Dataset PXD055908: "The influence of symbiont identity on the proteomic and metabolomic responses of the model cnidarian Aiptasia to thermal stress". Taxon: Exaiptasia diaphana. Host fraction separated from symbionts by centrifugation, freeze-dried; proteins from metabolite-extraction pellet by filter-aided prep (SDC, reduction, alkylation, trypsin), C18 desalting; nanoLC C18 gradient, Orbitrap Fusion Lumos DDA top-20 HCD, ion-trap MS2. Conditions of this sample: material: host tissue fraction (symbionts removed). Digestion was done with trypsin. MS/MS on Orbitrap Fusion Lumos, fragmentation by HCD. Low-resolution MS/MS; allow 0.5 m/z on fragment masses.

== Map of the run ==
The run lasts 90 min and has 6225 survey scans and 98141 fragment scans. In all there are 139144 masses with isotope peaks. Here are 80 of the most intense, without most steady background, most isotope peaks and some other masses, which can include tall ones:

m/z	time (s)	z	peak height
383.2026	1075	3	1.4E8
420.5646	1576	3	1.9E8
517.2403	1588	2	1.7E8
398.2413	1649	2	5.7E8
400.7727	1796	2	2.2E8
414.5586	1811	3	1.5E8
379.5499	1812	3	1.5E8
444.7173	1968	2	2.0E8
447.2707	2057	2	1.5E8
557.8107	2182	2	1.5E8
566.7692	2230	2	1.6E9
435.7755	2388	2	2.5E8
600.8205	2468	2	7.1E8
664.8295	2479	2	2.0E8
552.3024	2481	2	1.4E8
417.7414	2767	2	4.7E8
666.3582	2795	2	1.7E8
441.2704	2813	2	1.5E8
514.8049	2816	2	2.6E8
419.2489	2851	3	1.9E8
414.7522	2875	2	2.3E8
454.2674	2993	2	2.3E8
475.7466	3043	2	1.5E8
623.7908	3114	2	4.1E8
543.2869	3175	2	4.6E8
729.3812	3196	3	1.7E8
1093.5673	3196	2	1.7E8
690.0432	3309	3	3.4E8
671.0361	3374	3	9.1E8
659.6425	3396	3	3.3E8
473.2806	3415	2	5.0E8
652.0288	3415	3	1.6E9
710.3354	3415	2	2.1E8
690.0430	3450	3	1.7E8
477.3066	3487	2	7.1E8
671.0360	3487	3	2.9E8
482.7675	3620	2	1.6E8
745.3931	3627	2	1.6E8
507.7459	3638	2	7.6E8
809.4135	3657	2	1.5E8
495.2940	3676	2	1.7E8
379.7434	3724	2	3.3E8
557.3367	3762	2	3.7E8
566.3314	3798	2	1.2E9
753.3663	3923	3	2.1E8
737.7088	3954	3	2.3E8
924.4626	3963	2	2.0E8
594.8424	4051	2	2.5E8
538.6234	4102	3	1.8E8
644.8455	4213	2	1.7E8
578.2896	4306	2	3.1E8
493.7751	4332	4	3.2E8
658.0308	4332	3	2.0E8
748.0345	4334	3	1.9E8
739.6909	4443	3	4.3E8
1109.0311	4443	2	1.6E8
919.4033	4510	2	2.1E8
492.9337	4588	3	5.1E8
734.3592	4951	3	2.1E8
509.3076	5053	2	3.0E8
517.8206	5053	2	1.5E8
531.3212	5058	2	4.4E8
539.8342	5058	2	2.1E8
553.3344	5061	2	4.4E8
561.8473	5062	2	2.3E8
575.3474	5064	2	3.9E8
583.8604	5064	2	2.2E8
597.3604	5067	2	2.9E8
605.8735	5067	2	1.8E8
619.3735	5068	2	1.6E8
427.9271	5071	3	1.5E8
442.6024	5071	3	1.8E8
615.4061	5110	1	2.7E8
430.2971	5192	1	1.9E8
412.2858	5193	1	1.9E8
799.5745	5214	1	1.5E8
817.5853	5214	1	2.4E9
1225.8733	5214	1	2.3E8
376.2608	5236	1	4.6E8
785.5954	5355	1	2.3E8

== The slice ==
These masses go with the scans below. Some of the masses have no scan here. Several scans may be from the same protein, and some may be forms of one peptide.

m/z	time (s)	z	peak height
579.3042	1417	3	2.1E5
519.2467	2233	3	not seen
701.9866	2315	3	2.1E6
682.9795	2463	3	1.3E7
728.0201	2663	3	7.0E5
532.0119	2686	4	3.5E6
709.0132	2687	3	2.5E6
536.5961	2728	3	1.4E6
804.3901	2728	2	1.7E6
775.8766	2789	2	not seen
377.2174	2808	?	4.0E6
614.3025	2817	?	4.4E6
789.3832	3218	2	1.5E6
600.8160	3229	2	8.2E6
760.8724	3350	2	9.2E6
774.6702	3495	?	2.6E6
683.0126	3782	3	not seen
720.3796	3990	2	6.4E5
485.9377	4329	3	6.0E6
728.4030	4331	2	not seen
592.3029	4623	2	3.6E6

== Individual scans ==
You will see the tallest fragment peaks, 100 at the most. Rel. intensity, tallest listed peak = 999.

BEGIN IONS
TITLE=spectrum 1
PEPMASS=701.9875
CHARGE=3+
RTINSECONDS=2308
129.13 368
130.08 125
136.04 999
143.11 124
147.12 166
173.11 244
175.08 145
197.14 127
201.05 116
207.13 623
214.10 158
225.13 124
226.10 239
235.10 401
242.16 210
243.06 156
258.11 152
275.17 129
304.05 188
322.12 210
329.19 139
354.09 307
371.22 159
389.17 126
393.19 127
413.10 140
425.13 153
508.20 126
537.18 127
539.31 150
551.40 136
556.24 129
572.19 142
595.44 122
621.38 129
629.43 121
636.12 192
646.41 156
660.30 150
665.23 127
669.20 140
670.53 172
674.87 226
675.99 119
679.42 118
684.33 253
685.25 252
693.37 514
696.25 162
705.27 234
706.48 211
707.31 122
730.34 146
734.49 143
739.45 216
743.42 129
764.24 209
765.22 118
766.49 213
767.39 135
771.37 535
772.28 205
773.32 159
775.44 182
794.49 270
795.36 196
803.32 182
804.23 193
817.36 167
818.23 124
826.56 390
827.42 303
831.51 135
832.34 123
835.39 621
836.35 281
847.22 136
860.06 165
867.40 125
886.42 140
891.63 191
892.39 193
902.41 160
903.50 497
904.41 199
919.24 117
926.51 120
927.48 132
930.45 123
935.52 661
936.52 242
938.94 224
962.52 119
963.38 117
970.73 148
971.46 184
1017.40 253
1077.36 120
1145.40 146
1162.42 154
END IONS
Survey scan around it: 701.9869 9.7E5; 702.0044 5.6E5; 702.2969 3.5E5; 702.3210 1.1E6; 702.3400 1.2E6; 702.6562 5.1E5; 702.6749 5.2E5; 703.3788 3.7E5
Ions assigned:
- imm Y, 136.04
- y(15)(2+), 935.52
- a(2), 207.13
- y(7), 835.39
- y(12)(2+), 771.37
- b(2), 235.10
- y(13)-18(2+), 826.56
- y(7)+i, 836.35
- b(3), 322.12
- y(6), 764.24
- y(5), 636.12
- y(7)-18, 817.36
- p-18(3+), 696.25
- y(9)(2+), 539.31
- y(1), 175.08
- y(3), 393.19
- y(4), 508.20
- y(6)+i, 765.22
Best match: YASLQED(+57.02)YNKAQQDM(+15.99)AR
Certainty: weak
Not ruled out: YASLQE(+57.02)DYNKAQQDM(+15.99)AR [very weak]
These differ only in where the modification sits.
Protein: Uncharacterized protein (A0A913WWE5), if the peptide is right

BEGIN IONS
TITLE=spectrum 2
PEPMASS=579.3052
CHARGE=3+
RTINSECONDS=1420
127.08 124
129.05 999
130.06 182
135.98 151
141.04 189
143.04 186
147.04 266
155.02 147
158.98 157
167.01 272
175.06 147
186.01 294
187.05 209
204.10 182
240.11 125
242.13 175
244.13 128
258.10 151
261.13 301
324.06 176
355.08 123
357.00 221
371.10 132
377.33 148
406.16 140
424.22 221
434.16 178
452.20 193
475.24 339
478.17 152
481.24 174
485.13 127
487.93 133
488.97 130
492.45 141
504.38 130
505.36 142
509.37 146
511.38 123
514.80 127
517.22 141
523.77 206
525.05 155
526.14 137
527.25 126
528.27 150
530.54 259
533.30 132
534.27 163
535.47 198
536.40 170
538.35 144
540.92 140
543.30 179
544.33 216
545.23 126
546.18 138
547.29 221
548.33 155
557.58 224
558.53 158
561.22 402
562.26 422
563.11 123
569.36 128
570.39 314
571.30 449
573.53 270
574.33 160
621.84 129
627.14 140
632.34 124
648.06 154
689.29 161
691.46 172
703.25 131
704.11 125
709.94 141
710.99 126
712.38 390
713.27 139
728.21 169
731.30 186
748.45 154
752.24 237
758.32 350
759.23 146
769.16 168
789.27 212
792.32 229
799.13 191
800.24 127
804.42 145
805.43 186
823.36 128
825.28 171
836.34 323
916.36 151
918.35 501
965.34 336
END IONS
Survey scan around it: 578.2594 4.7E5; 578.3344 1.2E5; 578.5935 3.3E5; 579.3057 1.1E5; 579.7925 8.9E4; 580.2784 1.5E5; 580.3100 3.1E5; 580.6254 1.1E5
Ions assigned:
- y(1)-18, 129.05
- y(10)(2+), 562.26
- y(2), 261.13
- y(1), 147.04
- y(6), 752.24
- b(4)-18, 424.22
- b(5) or b(11)(2+), 543.30
- b(7), 728.21
- y(12)(2+), 648.06
- b(2), 258.10
- y(15)(2+), 804.42
- b(3) or y(3)-18, 371.10
- y(7), 823.36
- b(2)-18, 240.11
Best match: KELATANANATDFKNK
Certainty: very strong
Protein: Uncharacterized protein (A0A913WWE5)

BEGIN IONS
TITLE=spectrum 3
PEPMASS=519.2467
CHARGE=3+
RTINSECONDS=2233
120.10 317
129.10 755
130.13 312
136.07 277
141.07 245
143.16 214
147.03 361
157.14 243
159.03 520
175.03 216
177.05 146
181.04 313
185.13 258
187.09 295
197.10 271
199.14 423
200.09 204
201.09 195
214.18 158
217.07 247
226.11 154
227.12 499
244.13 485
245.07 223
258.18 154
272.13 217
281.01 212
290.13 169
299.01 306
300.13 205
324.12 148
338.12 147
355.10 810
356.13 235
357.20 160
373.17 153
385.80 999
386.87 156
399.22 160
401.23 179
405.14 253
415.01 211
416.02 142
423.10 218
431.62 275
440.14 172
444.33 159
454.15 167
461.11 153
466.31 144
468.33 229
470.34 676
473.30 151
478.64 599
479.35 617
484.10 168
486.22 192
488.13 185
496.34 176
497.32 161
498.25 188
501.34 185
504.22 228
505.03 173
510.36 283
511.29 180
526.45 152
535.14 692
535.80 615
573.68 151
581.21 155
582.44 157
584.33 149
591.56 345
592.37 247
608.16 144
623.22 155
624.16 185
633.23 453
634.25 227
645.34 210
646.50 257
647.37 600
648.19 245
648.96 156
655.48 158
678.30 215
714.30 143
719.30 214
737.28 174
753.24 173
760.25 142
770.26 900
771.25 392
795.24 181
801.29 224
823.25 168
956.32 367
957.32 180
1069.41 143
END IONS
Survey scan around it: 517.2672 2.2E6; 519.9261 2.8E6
Ions assigned:
- y(6)(2+), 385.80
- y(6), 770.26
- b(3)-18, 355.10
- y(1)-18, 129.10
- y(8)(2+), 535.14
- y(7)(2+), 478.64
- imm W, 159.03
- y(5), 633.23
- y(6)+i, 771.25
- y(7), 956.32
- y(1), 147.03
- y(9)(2+), 591.56
- a(2), 217.07
- b(3)-18+i, 356.13
- y(4), 504.22
- y(5)+i, 634.25
- b(4) or y(4)-18, 486.22
- y(7)+i, 957.32
- b(5)-18, 581.21
- b(3) or y(3)-17, 373.17
- b(8)(2+) or y(8)-18(2+), 526.45
- y(8), 1069.41
Best match: EDQILWHENNEK with an M+1 precursor
Certainty: very strong
Protein: Uncharacterized protein (A0A913WWE5)

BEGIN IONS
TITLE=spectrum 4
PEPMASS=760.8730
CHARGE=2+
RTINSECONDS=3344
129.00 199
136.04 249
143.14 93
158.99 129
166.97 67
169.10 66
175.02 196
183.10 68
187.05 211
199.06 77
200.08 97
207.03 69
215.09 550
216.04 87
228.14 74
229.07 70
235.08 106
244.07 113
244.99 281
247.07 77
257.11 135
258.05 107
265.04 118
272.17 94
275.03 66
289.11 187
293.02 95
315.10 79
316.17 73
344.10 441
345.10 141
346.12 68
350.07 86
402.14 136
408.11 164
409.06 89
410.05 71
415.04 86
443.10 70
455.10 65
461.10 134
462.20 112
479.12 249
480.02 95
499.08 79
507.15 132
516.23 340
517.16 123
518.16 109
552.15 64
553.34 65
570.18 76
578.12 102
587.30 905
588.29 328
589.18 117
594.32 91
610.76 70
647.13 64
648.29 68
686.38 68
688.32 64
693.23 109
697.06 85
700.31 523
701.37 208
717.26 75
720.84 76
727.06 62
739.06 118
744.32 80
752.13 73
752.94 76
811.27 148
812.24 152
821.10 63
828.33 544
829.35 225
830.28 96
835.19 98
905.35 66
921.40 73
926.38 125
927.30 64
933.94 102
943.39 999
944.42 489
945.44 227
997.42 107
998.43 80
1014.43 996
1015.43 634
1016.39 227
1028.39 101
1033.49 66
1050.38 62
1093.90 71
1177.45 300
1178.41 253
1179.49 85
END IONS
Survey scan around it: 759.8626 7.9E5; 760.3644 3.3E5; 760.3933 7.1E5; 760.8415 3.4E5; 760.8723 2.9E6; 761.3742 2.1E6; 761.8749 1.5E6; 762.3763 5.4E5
Ions assigned:
- y(8), 943.39
- y(9), 1014.43
- y(5), 587.30
- y(9)+i, 1015.43
- b(2), 215.09
- y(7), 828.33
- y(6), 700.31
- y(8)+i, 944.42
- b(3), 344.10
- y(4), 516.23
- y(5)+i, 588.29
- y(10), 1177.45
- y(10)+i, 1178.41
- imm Y, 136.04
- a(4), 479.12
- y(7)+i, 829.35
- a(2), 187.05
- y(6)+i, 701.37
- y(1), 175.02
- y(2), 289.11
- y(3), 402.14
- b(4), 507.15
- y(8)-17, 926.38
- y(4)+i, 517.16
- b(6), 693.23
- y(9)-17, 997.42
- b(5), 578.12
- y(9)-17+i, 998.43
- y(5)-17, 570.18
- y(8)-17+i, 927.30
- b(7), 821.10
Best match: VDEYADQIANLNR
Certainty: very strong
Protein: Uncharacterized protein (A0A913WWE5)

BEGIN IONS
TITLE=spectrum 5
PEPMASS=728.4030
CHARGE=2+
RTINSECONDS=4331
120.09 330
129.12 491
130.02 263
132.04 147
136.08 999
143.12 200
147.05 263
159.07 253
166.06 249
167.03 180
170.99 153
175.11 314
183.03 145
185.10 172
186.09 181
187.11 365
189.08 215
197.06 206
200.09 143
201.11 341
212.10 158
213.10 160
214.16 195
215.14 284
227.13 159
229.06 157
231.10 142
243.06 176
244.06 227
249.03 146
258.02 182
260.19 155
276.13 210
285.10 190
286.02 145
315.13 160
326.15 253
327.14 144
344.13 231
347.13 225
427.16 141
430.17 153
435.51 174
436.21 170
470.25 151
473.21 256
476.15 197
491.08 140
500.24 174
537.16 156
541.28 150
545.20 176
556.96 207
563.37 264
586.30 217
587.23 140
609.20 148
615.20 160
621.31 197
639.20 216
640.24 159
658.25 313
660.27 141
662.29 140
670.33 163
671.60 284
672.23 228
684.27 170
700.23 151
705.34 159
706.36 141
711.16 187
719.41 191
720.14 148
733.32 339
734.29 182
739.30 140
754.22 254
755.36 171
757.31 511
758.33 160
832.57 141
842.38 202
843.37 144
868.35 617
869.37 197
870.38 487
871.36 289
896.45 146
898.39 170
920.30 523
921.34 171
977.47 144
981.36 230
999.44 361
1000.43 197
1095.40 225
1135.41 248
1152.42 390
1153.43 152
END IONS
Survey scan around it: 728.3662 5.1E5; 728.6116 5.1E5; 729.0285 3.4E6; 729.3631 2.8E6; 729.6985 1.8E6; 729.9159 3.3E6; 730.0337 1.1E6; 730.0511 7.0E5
Ions assigned:
- y(7), 870.38
- a(2), 187.11
- y(8), 999.44
- y(6), 733.32
- imm F, 120.09
- y(1), 175.11
- y(7)+i, 871.36
- b(2), 215.14
- y(4), 473.21
- b(3)-18, 326.15
- b(3), 344.13
- y(5) or b(5), 586.30
- b(2)-18, 197.06
- y(10)(2+), 621.31
- y(8)+i, 1000.43
- p-18(2+), 719.41
- y(6)+i, 734.29
- y(8)(2+), 500.24
- y(2)-17, 229.06
Best match: ITELEHFLNLAR
Certainty: very strong
Protein: Uncharacterized protein (A0A913WWE5)

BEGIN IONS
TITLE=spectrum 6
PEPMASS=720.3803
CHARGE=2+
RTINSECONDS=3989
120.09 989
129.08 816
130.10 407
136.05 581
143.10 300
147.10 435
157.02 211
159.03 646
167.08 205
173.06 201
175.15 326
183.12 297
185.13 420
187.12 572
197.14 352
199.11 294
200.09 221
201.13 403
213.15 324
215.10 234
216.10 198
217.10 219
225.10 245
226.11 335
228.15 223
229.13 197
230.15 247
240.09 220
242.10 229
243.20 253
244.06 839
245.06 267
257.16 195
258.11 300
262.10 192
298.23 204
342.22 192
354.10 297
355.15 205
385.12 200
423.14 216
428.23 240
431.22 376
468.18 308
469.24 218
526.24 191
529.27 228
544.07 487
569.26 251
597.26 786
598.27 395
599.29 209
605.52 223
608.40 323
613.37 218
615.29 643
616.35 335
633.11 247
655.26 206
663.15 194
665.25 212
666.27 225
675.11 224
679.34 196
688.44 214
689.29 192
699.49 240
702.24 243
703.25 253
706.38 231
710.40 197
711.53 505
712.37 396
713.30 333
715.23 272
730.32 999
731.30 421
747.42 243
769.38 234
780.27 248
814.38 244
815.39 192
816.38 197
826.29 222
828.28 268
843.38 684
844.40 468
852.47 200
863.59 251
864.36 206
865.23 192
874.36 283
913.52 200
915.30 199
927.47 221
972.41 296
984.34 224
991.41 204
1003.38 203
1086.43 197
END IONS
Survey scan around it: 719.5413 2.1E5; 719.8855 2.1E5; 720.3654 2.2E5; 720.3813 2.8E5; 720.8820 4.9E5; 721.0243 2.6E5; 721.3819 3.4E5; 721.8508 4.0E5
Ions assigned:
- y(6), 730.32
- b(5) or y(5)-18, 597.26
- y(7), 843.38
- y(5), 615.29
- p-18(2+), 711.53
- y(7)+i, 844.40
- y(1), 147.10
- y(6)+i, 731.30
- y(3), 431.22
- a(2), 197.14
- y(5)+i, 616.35
- y(10)(2+), 608.40
- b(4), 468.18
- b(3), 354.10
- y(8), 972.41
- a(5), 569.26
- b(2), 225.10
- b(9)-18, 991.41
- y(9), 1086.43
- y(4)-18, 526.24
Best match: (-17.03)-QLENEIDALRQK
Certainty: very strong
Protein: Uncharacterized protein (A0A913WWE5)

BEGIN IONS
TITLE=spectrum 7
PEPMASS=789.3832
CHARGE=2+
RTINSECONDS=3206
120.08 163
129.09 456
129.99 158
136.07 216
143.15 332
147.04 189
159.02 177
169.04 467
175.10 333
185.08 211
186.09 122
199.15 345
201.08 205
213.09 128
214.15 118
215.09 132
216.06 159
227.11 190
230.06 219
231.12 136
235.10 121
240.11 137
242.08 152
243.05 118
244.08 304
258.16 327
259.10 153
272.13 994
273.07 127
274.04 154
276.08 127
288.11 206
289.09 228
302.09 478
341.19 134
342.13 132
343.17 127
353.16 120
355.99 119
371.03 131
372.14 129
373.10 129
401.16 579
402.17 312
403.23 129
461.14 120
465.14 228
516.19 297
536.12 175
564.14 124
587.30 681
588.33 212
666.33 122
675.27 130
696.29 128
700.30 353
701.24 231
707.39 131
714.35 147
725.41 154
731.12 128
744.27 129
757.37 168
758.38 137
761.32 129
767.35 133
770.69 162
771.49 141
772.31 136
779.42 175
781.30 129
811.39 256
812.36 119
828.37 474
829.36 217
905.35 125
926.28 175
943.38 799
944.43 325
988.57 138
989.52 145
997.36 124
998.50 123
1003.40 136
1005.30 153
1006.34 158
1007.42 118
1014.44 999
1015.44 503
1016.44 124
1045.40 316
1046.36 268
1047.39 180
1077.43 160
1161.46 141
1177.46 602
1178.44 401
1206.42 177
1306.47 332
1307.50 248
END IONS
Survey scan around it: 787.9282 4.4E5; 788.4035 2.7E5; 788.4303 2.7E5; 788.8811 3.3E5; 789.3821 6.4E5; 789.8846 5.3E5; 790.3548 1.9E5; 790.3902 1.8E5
Against scan 4, this peptide measures about 57.02 Da heavier. The peaks in common include that scan's y(3), y(4), y(5), y(6), y(7), y(8), y(9) and y(10). Moved by the same mass: that scan's b(2) to 272.13, b(3) to 401.16, b(4) to 564.14.
Ions assigned:
- y(9), 1014.44
- b(2), 272.13
- y(8), 943.38
- y(5), 587.30
- y(10), 1177.46
- b(3), 401.16
- y(9)+i, 1015.44
- y(7), 828.37
- a(1), 129.09
- y(10)+i, 1178.44
- y(6), 700.30
- y(1), 175.10
- y(11), 1306.47
- y(8)+i, 944.43
- b(9)-17, 1045.40
- y(3), 402.17
- a(2), 244.08
- y(4), 516.19
- y(7)-17, 811.39
- y(11)+i, 1307.50
- y(2), 289.09
- y(7)+i, 829.36
- imm Y, 136.07
- y(5)+i, 588.33
- a(4), 536.12
- a(3), 373.10
- b(4), 564.14
- y(7)-17+i, 812.36
Best match: (+57.02)-VDEYADQIANLNR
Certainty: weak
Not ruled out: VD(+57.02)EYADQIANLNR [very weak]; VDE(+57.02)YADQIANLNR [very weak]
These differ only in where the modification sits.
Protein: Uncharacterized protein (A0A913WWE5), if the peptide is right

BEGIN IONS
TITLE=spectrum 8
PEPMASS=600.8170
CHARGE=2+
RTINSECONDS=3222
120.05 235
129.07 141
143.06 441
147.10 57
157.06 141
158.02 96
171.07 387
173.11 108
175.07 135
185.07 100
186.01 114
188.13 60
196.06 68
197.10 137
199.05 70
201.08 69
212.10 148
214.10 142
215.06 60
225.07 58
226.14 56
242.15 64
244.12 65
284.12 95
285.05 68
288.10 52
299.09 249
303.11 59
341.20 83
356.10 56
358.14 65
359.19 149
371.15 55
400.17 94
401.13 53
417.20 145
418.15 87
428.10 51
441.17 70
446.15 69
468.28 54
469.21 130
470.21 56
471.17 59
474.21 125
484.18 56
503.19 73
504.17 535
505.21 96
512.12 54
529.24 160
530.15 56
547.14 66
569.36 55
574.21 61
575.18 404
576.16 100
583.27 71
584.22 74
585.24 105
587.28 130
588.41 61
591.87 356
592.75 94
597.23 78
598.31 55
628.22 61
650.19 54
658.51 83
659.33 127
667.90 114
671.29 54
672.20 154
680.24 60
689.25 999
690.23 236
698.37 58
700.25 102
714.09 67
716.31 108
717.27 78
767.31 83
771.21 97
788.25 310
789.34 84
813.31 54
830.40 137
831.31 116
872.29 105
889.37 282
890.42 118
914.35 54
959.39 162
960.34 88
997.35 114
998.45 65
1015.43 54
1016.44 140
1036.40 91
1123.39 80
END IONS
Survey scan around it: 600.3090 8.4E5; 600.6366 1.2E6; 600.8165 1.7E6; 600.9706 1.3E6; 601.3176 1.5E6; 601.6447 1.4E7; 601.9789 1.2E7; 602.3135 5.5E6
Ions assigned:
- p-18(2+), 591.87
- y(8), 959.39
- y(3), 359.19
- a(2), 214.10
- y(1)-18, 157.06
- y(7), 830.40
- y(1), 175.07
- y(5), 587.28
- y(4), 474.21
- y(6), 716.31
- y(8)+i, 960.34
- y(3)-18, 341.20
- b(5)-17, 597.23
- b(2), 242.15
- y(5)+i, 588.41
- b(2)-17, 225.07
- y(6)-18, 698.37
- y(5)-18, 569.36
- b(3), 371.15
- b(4)-17, 468.28
- y(7)-17, 813.31
- y(2), 288.10
Best match: QLENEIDALR
Certainty: strong
Protein: Uncharacterized protein (A0A913WWE5)

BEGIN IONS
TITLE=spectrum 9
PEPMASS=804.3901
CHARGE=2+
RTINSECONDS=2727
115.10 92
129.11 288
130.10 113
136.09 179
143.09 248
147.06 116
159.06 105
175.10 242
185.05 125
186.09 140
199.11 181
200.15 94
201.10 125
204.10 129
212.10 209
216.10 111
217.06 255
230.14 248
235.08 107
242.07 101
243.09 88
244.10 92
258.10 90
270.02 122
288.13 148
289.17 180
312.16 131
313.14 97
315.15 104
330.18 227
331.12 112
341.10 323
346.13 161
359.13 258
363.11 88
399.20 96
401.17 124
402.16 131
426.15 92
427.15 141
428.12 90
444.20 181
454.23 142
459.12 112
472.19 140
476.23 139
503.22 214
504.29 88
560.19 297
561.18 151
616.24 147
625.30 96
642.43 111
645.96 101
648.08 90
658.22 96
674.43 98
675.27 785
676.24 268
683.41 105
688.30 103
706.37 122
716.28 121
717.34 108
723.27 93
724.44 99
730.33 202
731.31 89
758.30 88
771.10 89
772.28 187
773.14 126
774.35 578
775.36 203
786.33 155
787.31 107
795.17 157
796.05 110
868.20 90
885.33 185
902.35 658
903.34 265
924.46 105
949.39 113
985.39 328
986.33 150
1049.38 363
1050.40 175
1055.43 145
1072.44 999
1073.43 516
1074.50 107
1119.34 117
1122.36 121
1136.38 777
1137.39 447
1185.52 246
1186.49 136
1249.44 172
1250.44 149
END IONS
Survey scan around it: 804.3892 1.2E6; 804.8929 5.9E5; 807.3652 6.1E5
Ions assigned:
- y(5), 675.27
- y(9), 1136.38
- y(7), 902.35
- y(6), 774.35
- y(9)+i, 1137.39
- y(8), 1049.38
- b(4)-18, 341.10
- y(5)+i, 676.24
- y(7)+i, 903.34
- b(4), 359.13
- b(3), 230.14
- b(2), 143.09
- y(1), 175.10
- y(4), 503.22
- b(3)-18, 212.10
- y(6)+i, 775.36
- a(5), 444.20
- y(2), 289.17
- y(8)+i, 1050.40
- y(10), 1249.44
- p-18(2+), 795.17
- y(10)+i, 1250.44
- b(5)-18, 454.23
- b(5), 472.19
- y(3), 402.16
- b(7), 706.37
- b(7)-18, 688.30
- y(5)-17, 658.22
- a(2), 115.10
- y(4)+i, 504.29
Best match: AASELSM(+15.99)QVD(+57.02)TLNR
Certainty: strong
Protein: Uncharacterized protein (A0A913WWE5)

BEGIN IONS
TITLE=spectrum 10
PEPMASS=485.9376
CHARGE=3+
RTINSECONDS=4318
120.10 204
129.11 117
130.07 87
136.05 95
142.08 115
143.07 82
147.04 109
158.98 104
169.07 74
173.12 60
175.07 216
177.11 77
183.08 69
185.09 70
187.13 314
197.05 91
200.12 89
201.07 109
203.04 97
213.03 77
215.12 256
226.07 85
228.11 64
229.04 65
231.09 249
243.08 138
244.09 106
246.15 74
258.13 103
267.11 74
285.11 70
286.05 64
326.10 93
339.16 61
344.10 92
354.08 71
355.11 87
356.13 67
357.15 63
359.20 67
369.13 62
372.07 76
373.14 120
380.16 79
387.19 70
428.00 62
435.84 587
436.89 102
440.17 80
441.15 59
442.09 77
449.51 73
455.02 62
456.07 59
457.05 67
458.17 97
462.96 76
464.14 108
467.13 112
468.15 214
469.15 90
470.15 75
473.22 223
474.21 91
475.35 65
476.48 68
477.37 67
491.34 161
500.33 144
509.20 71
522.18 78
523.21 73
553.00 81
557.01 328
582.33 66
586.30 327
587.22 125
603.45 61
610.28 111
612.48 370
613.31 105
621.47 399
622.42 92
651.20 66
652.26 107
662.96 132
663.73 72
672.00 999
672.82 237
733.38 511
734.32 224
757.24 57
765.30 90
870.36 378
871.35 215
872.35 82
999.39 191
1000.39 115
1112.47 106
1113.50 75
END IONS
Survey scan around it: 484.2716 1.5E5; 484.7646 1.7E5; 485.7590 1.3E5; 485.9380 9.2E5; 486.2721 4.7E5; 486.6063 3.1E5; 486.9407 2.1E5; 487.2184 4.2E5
Same neutral mass as scan 5, in a different charge state and at about the same time. The peaks in common include that scan's b(2), b(3), y(1), y(4), y(6), y(8), y(8)(2+) and y(10)(2+).
Ions assigned:
- y(11)(2+), 672.00
- y(7)(2+) or b(7)(2+), 435.84
- y(6), 733.38
- y(10)(2+), 621.47
- b(7) or y(7), 870.36
- y(10)-18(2+), 612.48
- y(9)(2+), 557.01
- y(5) or b(5), 586.30
- a(2), 187.13
- b(2), 215.12
- y(6)+i, 734.32
- y(4), 473.22
- y(1), 175.07
- imm F, 120.10
- y(8), 999.39
- y(8)-18(2+), 491.34
- y(8)(2+), 500.33
- y(11)-18(2+), 662.96
- y(8)+i, 1000.39
- y(9), 1112.47
- b(3)-18, 326.10
- b(3), 344.10
- y(4)+i, 474.21
- b(2)-18, 197.05
- y(9)+i, 1113.50
- y(2), 246.15
- y(3), 359.20
- y(2)-18, 228.11
Best match: ITELEHFLNLAR
Certainty: very strong
Protein: Uncharacterized protein (A0A913WWE5)

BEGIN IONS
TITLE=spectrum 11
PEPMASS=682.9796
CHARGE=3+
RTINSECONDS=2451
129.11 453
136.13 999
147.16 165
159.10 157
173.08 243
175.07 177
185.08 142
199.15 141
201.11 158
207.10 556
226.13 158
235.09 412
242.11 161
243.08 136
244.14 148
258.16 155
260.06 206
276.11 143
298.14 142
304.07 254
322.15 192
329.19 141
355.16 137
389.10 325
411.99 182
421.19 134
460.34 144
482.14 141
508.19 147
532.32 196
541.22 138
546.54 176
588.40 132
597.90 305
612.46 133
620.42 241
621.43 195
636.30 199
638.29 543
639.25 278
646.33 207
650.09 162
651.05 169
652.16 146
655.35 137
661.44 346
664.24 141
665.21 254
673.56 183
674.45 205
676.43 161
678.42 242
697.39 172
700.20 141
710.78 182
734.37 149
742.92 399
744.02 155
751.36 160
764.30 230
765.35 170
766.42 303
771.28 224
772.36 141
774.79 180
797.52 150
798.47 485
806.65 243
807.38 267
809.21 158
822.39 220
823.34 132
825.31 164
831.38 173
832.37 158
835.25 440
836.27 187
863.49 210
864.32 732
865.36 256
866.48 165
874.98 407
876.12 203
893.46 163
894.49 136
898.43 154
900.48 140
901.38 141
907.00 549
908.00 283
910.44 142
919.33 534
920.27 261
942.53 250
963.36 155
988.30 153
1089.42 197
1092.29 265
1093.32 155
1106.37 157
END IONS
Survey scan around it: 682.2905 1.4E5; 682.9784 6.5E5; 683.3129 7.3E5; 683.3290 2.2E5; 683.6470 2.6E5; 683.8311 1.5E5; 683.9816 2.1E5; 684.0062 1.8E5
Ions assigned:
- imm Y, 136.13
- a(2), 207.10
- y(15)(2+), 907.00
- y(7), 835.25
- b(2), 235.09
- y(12)(2+), 742.92
- b(10)-18(2+), 597.90
- b(7), 807.38
- b(3)-18, 304.07
- y(16)(2+), 942.53
- y(11)(2+), 678.42
- y(6), 764.30
- y(14)(2+), 863.49
- y(5), 636.30
- b(3), 322.15
- y(7)+i, 836.27
- y(1), 175.07
- y(8), 963.36
- y(4), 508.19
- b(15)(2+), 901.38
- y(8)(2+), 482.14
Best match: YASLQEDYNKAQQDM(+15.99)AR
Certainty: very strong
Protein: Uncharacterized protein (A0A913WWE5)

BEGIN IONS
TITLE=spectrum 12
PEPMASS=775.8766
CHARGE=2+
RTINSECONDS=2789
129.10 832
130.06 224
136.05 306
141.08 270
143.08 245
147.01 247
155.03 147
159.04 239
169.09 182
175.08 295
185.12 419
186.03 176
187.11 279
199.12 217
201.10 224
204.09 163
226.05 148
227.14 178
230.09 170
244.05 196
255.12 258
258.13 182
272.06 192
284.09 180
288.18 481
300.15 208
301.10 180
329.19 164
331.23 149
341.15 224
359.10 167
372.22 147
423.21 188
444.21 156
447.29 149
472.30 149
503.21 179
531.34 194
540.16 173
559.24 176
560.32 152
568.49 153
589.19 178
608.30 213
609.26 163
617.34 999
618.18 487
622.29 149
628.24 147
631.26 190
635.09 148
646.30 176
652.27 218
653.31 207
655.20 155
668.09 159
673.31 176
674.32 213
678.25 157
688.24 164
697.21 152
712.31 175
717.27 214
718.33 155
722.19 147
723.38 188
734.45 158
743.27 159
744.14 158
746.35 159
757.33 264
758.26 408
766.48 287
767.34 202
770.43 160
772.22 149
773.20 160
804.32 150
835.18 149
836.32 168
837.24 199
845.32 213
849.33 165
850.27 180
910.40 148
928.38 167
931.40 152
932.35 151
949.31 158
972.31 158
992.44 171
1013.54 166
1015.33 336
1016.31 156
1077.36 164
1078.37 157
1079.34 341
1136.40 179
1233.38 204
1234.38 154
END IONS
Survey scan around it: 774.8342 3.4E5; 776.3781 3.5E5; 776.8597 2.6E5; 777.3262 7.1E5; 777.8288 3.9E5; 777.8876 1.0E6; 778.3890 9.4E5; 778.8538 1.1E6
Relative to scan 9, the neutral mass is about 57.03 Da lighter. Recurring here: scan 9's b(2), b(3), b(4), b(5), y(1) and y(4). Shifted by that mass: that scan's y(6) to 717.27, y(7) to 845.32, y(8) to 992.44, y(9) to 1079.34.
Ions assigned:
- y(9), 1079.34
- y(1), 175.08
- b(2), 143.08
- b(4)-18, 341.15
- y(6), 717.27
- y(7), 845.32
- y(2)-17, 272.06
- y(4), 503.21
- b(6), 559.24
- y(8), 992.44
- b(3), 230.09
- b(4), 359.10
- b(7)-18, 688.24
- a(5), 444.21
- b(5), 472.30
Best match: AASELSM(+15.99)QVDTLNR
Certainty: very strong
Protein: Uncharacterized protein (A0A913WWE5)

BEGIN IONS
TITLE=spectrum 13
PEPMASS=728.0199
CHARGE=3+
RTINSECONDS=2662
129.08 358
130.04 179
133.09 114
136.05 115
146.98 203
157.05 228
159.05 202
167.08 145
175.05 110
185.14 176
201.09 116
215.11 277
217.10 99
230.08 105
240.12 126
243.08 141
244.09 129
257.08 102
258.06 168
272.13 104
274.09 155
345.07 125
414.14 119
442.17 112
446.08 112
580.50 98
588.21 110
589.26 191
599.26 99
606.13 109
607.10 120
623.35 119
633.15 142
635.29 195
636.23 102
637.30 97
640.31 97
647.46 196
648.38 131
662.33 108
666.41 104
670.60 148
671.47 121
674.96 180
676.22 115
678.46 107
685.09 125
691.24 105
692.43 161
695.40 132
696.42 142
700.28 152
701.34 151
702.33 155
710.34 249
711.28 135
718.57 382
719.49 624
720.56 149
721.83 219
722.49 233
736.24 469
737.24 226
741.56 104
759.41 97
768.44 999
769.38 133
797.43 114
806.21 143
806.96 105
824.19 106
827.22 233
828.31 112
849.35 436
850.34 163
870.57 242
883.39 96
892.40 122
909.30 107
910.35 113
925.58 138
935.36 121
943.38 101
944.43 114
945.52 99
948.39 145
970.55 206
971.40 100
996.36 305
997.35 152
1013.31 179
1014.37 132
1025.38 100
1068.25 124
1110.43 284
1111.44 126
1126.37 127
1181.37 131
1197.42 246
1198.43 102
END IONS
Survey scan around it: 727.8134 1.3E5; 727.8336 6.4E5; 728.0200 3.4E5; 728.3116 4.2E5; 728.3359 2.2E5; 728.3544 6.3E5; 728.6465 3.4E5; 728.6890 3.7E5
Ions assigned:
- y(1)-18, 129.08
- y(7)-17, 996.36
- a(2), 215.11
- y(13)(2+), 870.57
- y(6), 827.22
- y(15)(2+), 970.55
- y(1), 146.98
- imm W, 159.05
- y(7), 1013.31
- y(7)-17+i, 997.35
- b(6), 700.28
- y(5), 633.15
- b(2), 243.08
- y(7)+i, 1014.37
- y(6)+i, 828.31
- b(11)(2+), 678.46
- b(8), 943.38
Best match: ELAEKEDQILWH(+57.02)ENNEK
Certainty: moderate
Protein: Uncharacterized protein (A0A913WWE5), if the peptide is right

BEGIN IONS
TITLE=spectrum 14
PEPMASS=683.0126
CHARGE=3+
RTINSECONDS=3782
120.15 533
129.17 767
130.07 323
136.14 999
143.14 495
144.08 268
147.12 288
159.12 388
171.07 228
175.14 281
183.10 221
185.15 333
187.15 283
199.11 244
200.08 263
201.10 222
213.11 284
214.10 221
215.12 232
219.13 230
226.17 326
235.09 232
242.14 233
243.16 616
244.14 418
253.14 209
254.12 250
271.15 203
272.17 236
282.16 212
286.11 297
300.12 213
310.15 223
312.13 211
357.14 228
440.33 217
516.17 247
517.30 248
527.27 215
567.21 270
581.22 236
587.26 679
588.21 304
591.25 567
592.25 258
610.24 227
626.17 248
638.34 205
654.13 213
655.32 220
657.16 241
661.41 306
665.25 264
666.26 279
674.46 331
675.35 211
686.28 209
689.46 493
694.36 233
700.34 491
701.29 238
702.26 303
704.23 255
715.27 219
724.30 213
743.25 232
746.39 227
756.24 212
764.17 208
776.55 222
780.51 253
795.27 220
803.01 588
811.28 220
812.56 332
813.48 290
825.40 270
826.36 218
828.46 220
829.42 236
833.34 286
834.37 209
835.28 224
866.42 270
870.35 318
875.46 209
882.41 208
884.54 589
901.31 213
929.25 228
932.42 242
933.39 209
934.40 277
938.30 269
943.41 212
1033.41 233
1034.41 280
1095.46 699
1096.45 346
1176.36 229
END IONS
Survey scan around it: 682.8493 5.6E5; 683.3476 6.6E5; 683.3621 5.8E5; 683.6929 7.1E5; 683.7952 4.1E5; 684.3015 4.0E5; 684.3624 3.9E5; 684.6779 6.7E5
Relative to scan 4, this peptide measures about 526.28 Da heavier. The peaks in common include scan 4's y(1), y(4), y(5), y(6), y(7) and y(8). Moved by the same mass: that scan's b(3) to 870.35 (b(7) here), b(4) to 1033.41 (b(8) here).
Ions assigned:
- imm Y, 136.14
- y(5), 587.26
- y(6), 700.34
- b(11)(2+), 674.46
- b(7), 870.35
- y(5)+i, 588.21
- y(1), 175.14
- b(8)(2+), 517.30
- b(5), 626.17
- y(4), 516.17
- y(6)+i, 701.29
- b(2), 242.14
- b(8), 1033.41
- b(10)(2+), 610.24
- y(7), 828.46
- b(4), 527.27
- b(6)-17, 724.30
- y(8), 943.41
Best match: LQERVDEYADQIANLNR
Certainty: very strong
Protein: Uncharacterized protein (A0A913WWE5)

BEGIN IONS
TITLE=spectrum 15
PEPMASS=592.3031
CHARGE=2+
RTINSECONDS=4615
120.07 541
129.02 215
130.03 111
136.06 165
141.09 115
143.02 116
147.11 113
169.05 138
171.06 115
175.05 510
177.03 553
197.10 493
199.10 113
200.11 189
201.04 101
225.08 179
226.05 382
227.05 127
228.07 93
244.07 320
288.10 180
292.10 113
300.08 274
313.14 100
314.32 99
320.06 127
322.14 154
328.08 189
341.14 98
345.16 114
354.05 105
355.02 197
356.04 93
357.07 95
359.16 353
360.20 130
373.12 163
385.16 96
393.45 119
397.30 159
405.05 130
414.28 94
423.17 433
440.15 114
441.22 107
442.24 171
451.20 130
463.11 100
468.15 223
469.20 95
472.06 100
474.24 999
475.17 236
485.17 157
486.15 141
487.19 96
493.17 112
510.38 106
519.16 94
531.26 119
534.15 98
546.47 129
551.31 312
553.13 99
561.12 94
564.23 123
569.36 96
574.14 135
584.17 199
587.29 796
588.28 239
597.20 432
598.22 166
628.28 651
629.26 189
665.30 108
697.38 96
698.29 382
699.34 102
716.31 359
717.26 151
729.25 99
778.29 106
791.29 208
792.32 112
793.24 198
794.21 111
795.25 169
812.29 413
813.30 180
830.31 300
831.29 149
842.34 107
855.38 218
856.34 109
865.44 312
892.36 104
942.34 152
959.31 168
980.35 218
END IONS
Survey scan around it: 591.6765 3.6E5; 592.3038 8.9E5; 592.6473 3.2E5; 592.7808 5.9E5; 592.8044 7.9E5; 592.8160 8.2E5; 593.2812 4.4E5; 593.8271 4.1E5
Compared with scan 8, the neutral mass is about 17.03 Da lighter. Recurring here: that scan's y(1), y(2), y(3), y(4), y(5), y(6) and y(7). Moved by the same mass: that scan's b(2) to 225.08, b(3) to 354.05.
Ions assigned:
- y(4), 474.24
- y(5), 587.29
- y(1), 175.05
- a(2), 197.10
- b(5), 597.20
- y(6), 716.31
- y(3), 359.16
- y(7), 830.31
- y(5)+i, 588.28
- y(4)+i, 475.17
- b(4), 468.15
- y(2), 288.10
- b(2), 225.08
- b(5)+i, 598.22
- y(6)+i, 717.26
- y(7)+i, 831.29
- b(4)-17, 451.20
- a(4), 440.15
- b(3), 354.05
- y(3)-18, 341.14
- b(4)+i, 469.20
Best match: (-17.03)-QLENEIDALR
Certainty: very strong
Protein: Uncharacterized protein (A0A913WWE5)

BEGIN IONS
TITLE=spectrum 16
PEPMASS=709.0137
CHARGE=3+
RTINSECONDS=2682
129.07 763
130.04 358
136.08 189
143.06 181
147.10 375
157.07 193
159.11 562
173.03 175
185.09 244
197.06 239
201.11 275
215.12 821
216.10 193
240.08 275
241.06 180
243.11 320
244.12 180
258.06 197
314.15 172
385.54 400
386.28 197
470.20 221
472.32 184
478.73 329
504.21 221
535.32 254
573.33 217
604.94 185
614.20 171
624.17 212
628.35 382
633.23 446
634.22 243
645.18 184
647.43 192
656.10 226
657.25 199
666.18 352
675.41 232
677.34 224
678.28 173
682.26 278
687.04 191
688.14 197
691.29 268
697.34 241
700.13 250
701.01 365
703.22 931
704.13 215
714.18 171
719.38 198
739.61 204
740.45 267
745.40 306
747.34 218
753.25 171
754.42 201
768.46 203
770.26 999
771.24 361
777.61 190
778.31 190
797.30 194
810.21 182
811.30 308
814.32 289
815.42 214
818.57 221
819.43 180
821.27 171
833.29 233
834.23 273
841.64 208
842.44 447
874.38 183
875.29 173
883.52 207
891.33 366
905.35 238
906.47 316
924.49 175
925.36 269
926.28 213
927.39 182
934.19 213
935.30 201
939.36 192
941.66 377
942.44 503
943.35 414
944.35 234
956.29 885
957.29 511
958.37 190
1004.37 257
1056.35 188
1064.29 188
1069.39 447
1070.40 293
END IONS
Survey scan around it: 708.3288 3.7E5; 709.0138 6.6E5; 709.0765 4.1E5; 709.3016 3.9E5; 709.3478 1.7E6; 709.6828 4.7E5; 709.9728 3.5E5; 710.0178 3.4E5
Ions assigned:
- y(6), 770.26
- p-18(3+), 703.22
- y(7), 956.29
- a(2), 215.12
- y(1)-18, 129.07
- imm W, 159.11
- y(7)+i, 957.29
- y(15)(2+), 942.44
- y(8), 1069.39
- y(5), 633.23
- y(15)(3+), 628.35
- y(1), 147.10
- y(6)+i, 771.24
- y(16)(3+), 666.18
- y(7)(2+), 478.73
- b(2), 243.11
- y(14)(2+), 906.47
- b(13)(2+), 811.30
- y(8)+i, 1070.40
- b(6)-18, 682.26
- b(15)(2+) or b(8)-18, 925.36
- y(8)(2+), 535.32
- y(5)+i, 634.22
- y(4), 504.21
- y(2)-18, 258.06
- b(7)-18, 797.30
- y(7)-17, 939.36
- y(12)(2+), 778.31
- b(9), 1056.35
- b(8)(2+), 472.32
- b(3), 314.15
- y(6)-17, 753.25
Best match: ELAEKEDQILWHENNEK
Certainty: very strong
Protein: Uncharacterized protein (A0A913WWE5)

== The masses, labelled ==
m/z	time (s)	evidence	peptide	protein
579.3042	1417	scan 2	KELATANANATDFKNK	Uncharacterized protein (A0A913WWE5)
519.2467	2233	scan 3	EDQILWHENNEK with an M+1 precursor	Uncharacterized protein (A0A913WWE5)
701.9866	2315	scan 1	YASLQED(+57.02)YNKAQQDM(+15.99)AR (uncertain)	Uncharacterized protein (A0A913WWE5), if the peptide is right
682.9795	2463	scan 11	YASLQEDYNKAQQDM(+15.99)AR	Uncharacterized protein (A0A913WWE5)
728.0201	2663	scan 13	ELAEKEDQILWH(+57.02)ENNEK (uncertain)	Uncharacterized protein (A0A913WWE5), if the peptide is right
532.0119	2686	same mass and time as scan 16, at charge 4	ELAEKEDQILWHENNEK	Uncharacterized protein (A0A913WWE5)
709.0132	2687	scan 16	ELAEKEDQILWHENNEK	Uncharacterized protein (A0A913WWE5)
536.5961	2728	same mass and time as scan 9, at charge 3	AASELSM(+15.99)QVD(+57.02)TLNR	Uncharacterized protein (A0A913WWE5)
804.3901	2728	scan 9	AASELSM(+15.99)QVD(+57.02)TLNR	Uncharacterized protein (A0A913WWE5)
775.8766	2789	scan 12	AASELSM(+15.99)QVDTLNR	Uncharacterized protein (A0A913WWE5)
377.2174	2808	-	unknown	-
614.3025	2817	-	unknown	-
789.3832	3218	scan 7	(+57.02)-VDEYADQIANLNR (uncertain)	Uncharacterized protein (A0A913WWE5), if the peptide is right
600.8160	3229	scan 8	QLENEIDALR	Uncharacterized protein (A0A913WWE5)
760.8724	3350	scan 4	VDEYADQIANLNR	Uncharacterized protein (A0A913WWE5)
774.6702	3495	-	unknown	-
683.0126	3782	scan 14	LQERVDEYADQIANLNR	Uncharacterized protein (A0A913WWE5)
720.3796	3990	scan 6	(-17.03)-QLENEIDALRQK	Uncharacterized protein (A0A913WWE5)
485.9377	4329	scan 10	ITELEHFLNLAR	Uncharacterized protein (A0A913WWE5)
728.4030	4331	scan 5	ITELEHFLNLAR	Uncharacterized protein (A0A913WWE5)
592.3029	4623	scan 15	(-17.03)-QLENEIDALR	Uncharacterized protein (A0A913WWE5)

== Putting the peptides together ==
- Scans 2, 3, 4, 5, 6, 8, 9, 10, 11, 12, 14, 15 and 16: 10 peptides of Uncharacterized protein (A0A913WWE5). These scans cover residues 1801-1817, 1842-1884, 1888-1904, 1913-1924 and 1932-1947 of its 2825 residues. Scans 1, 7 and 13 may belong here too.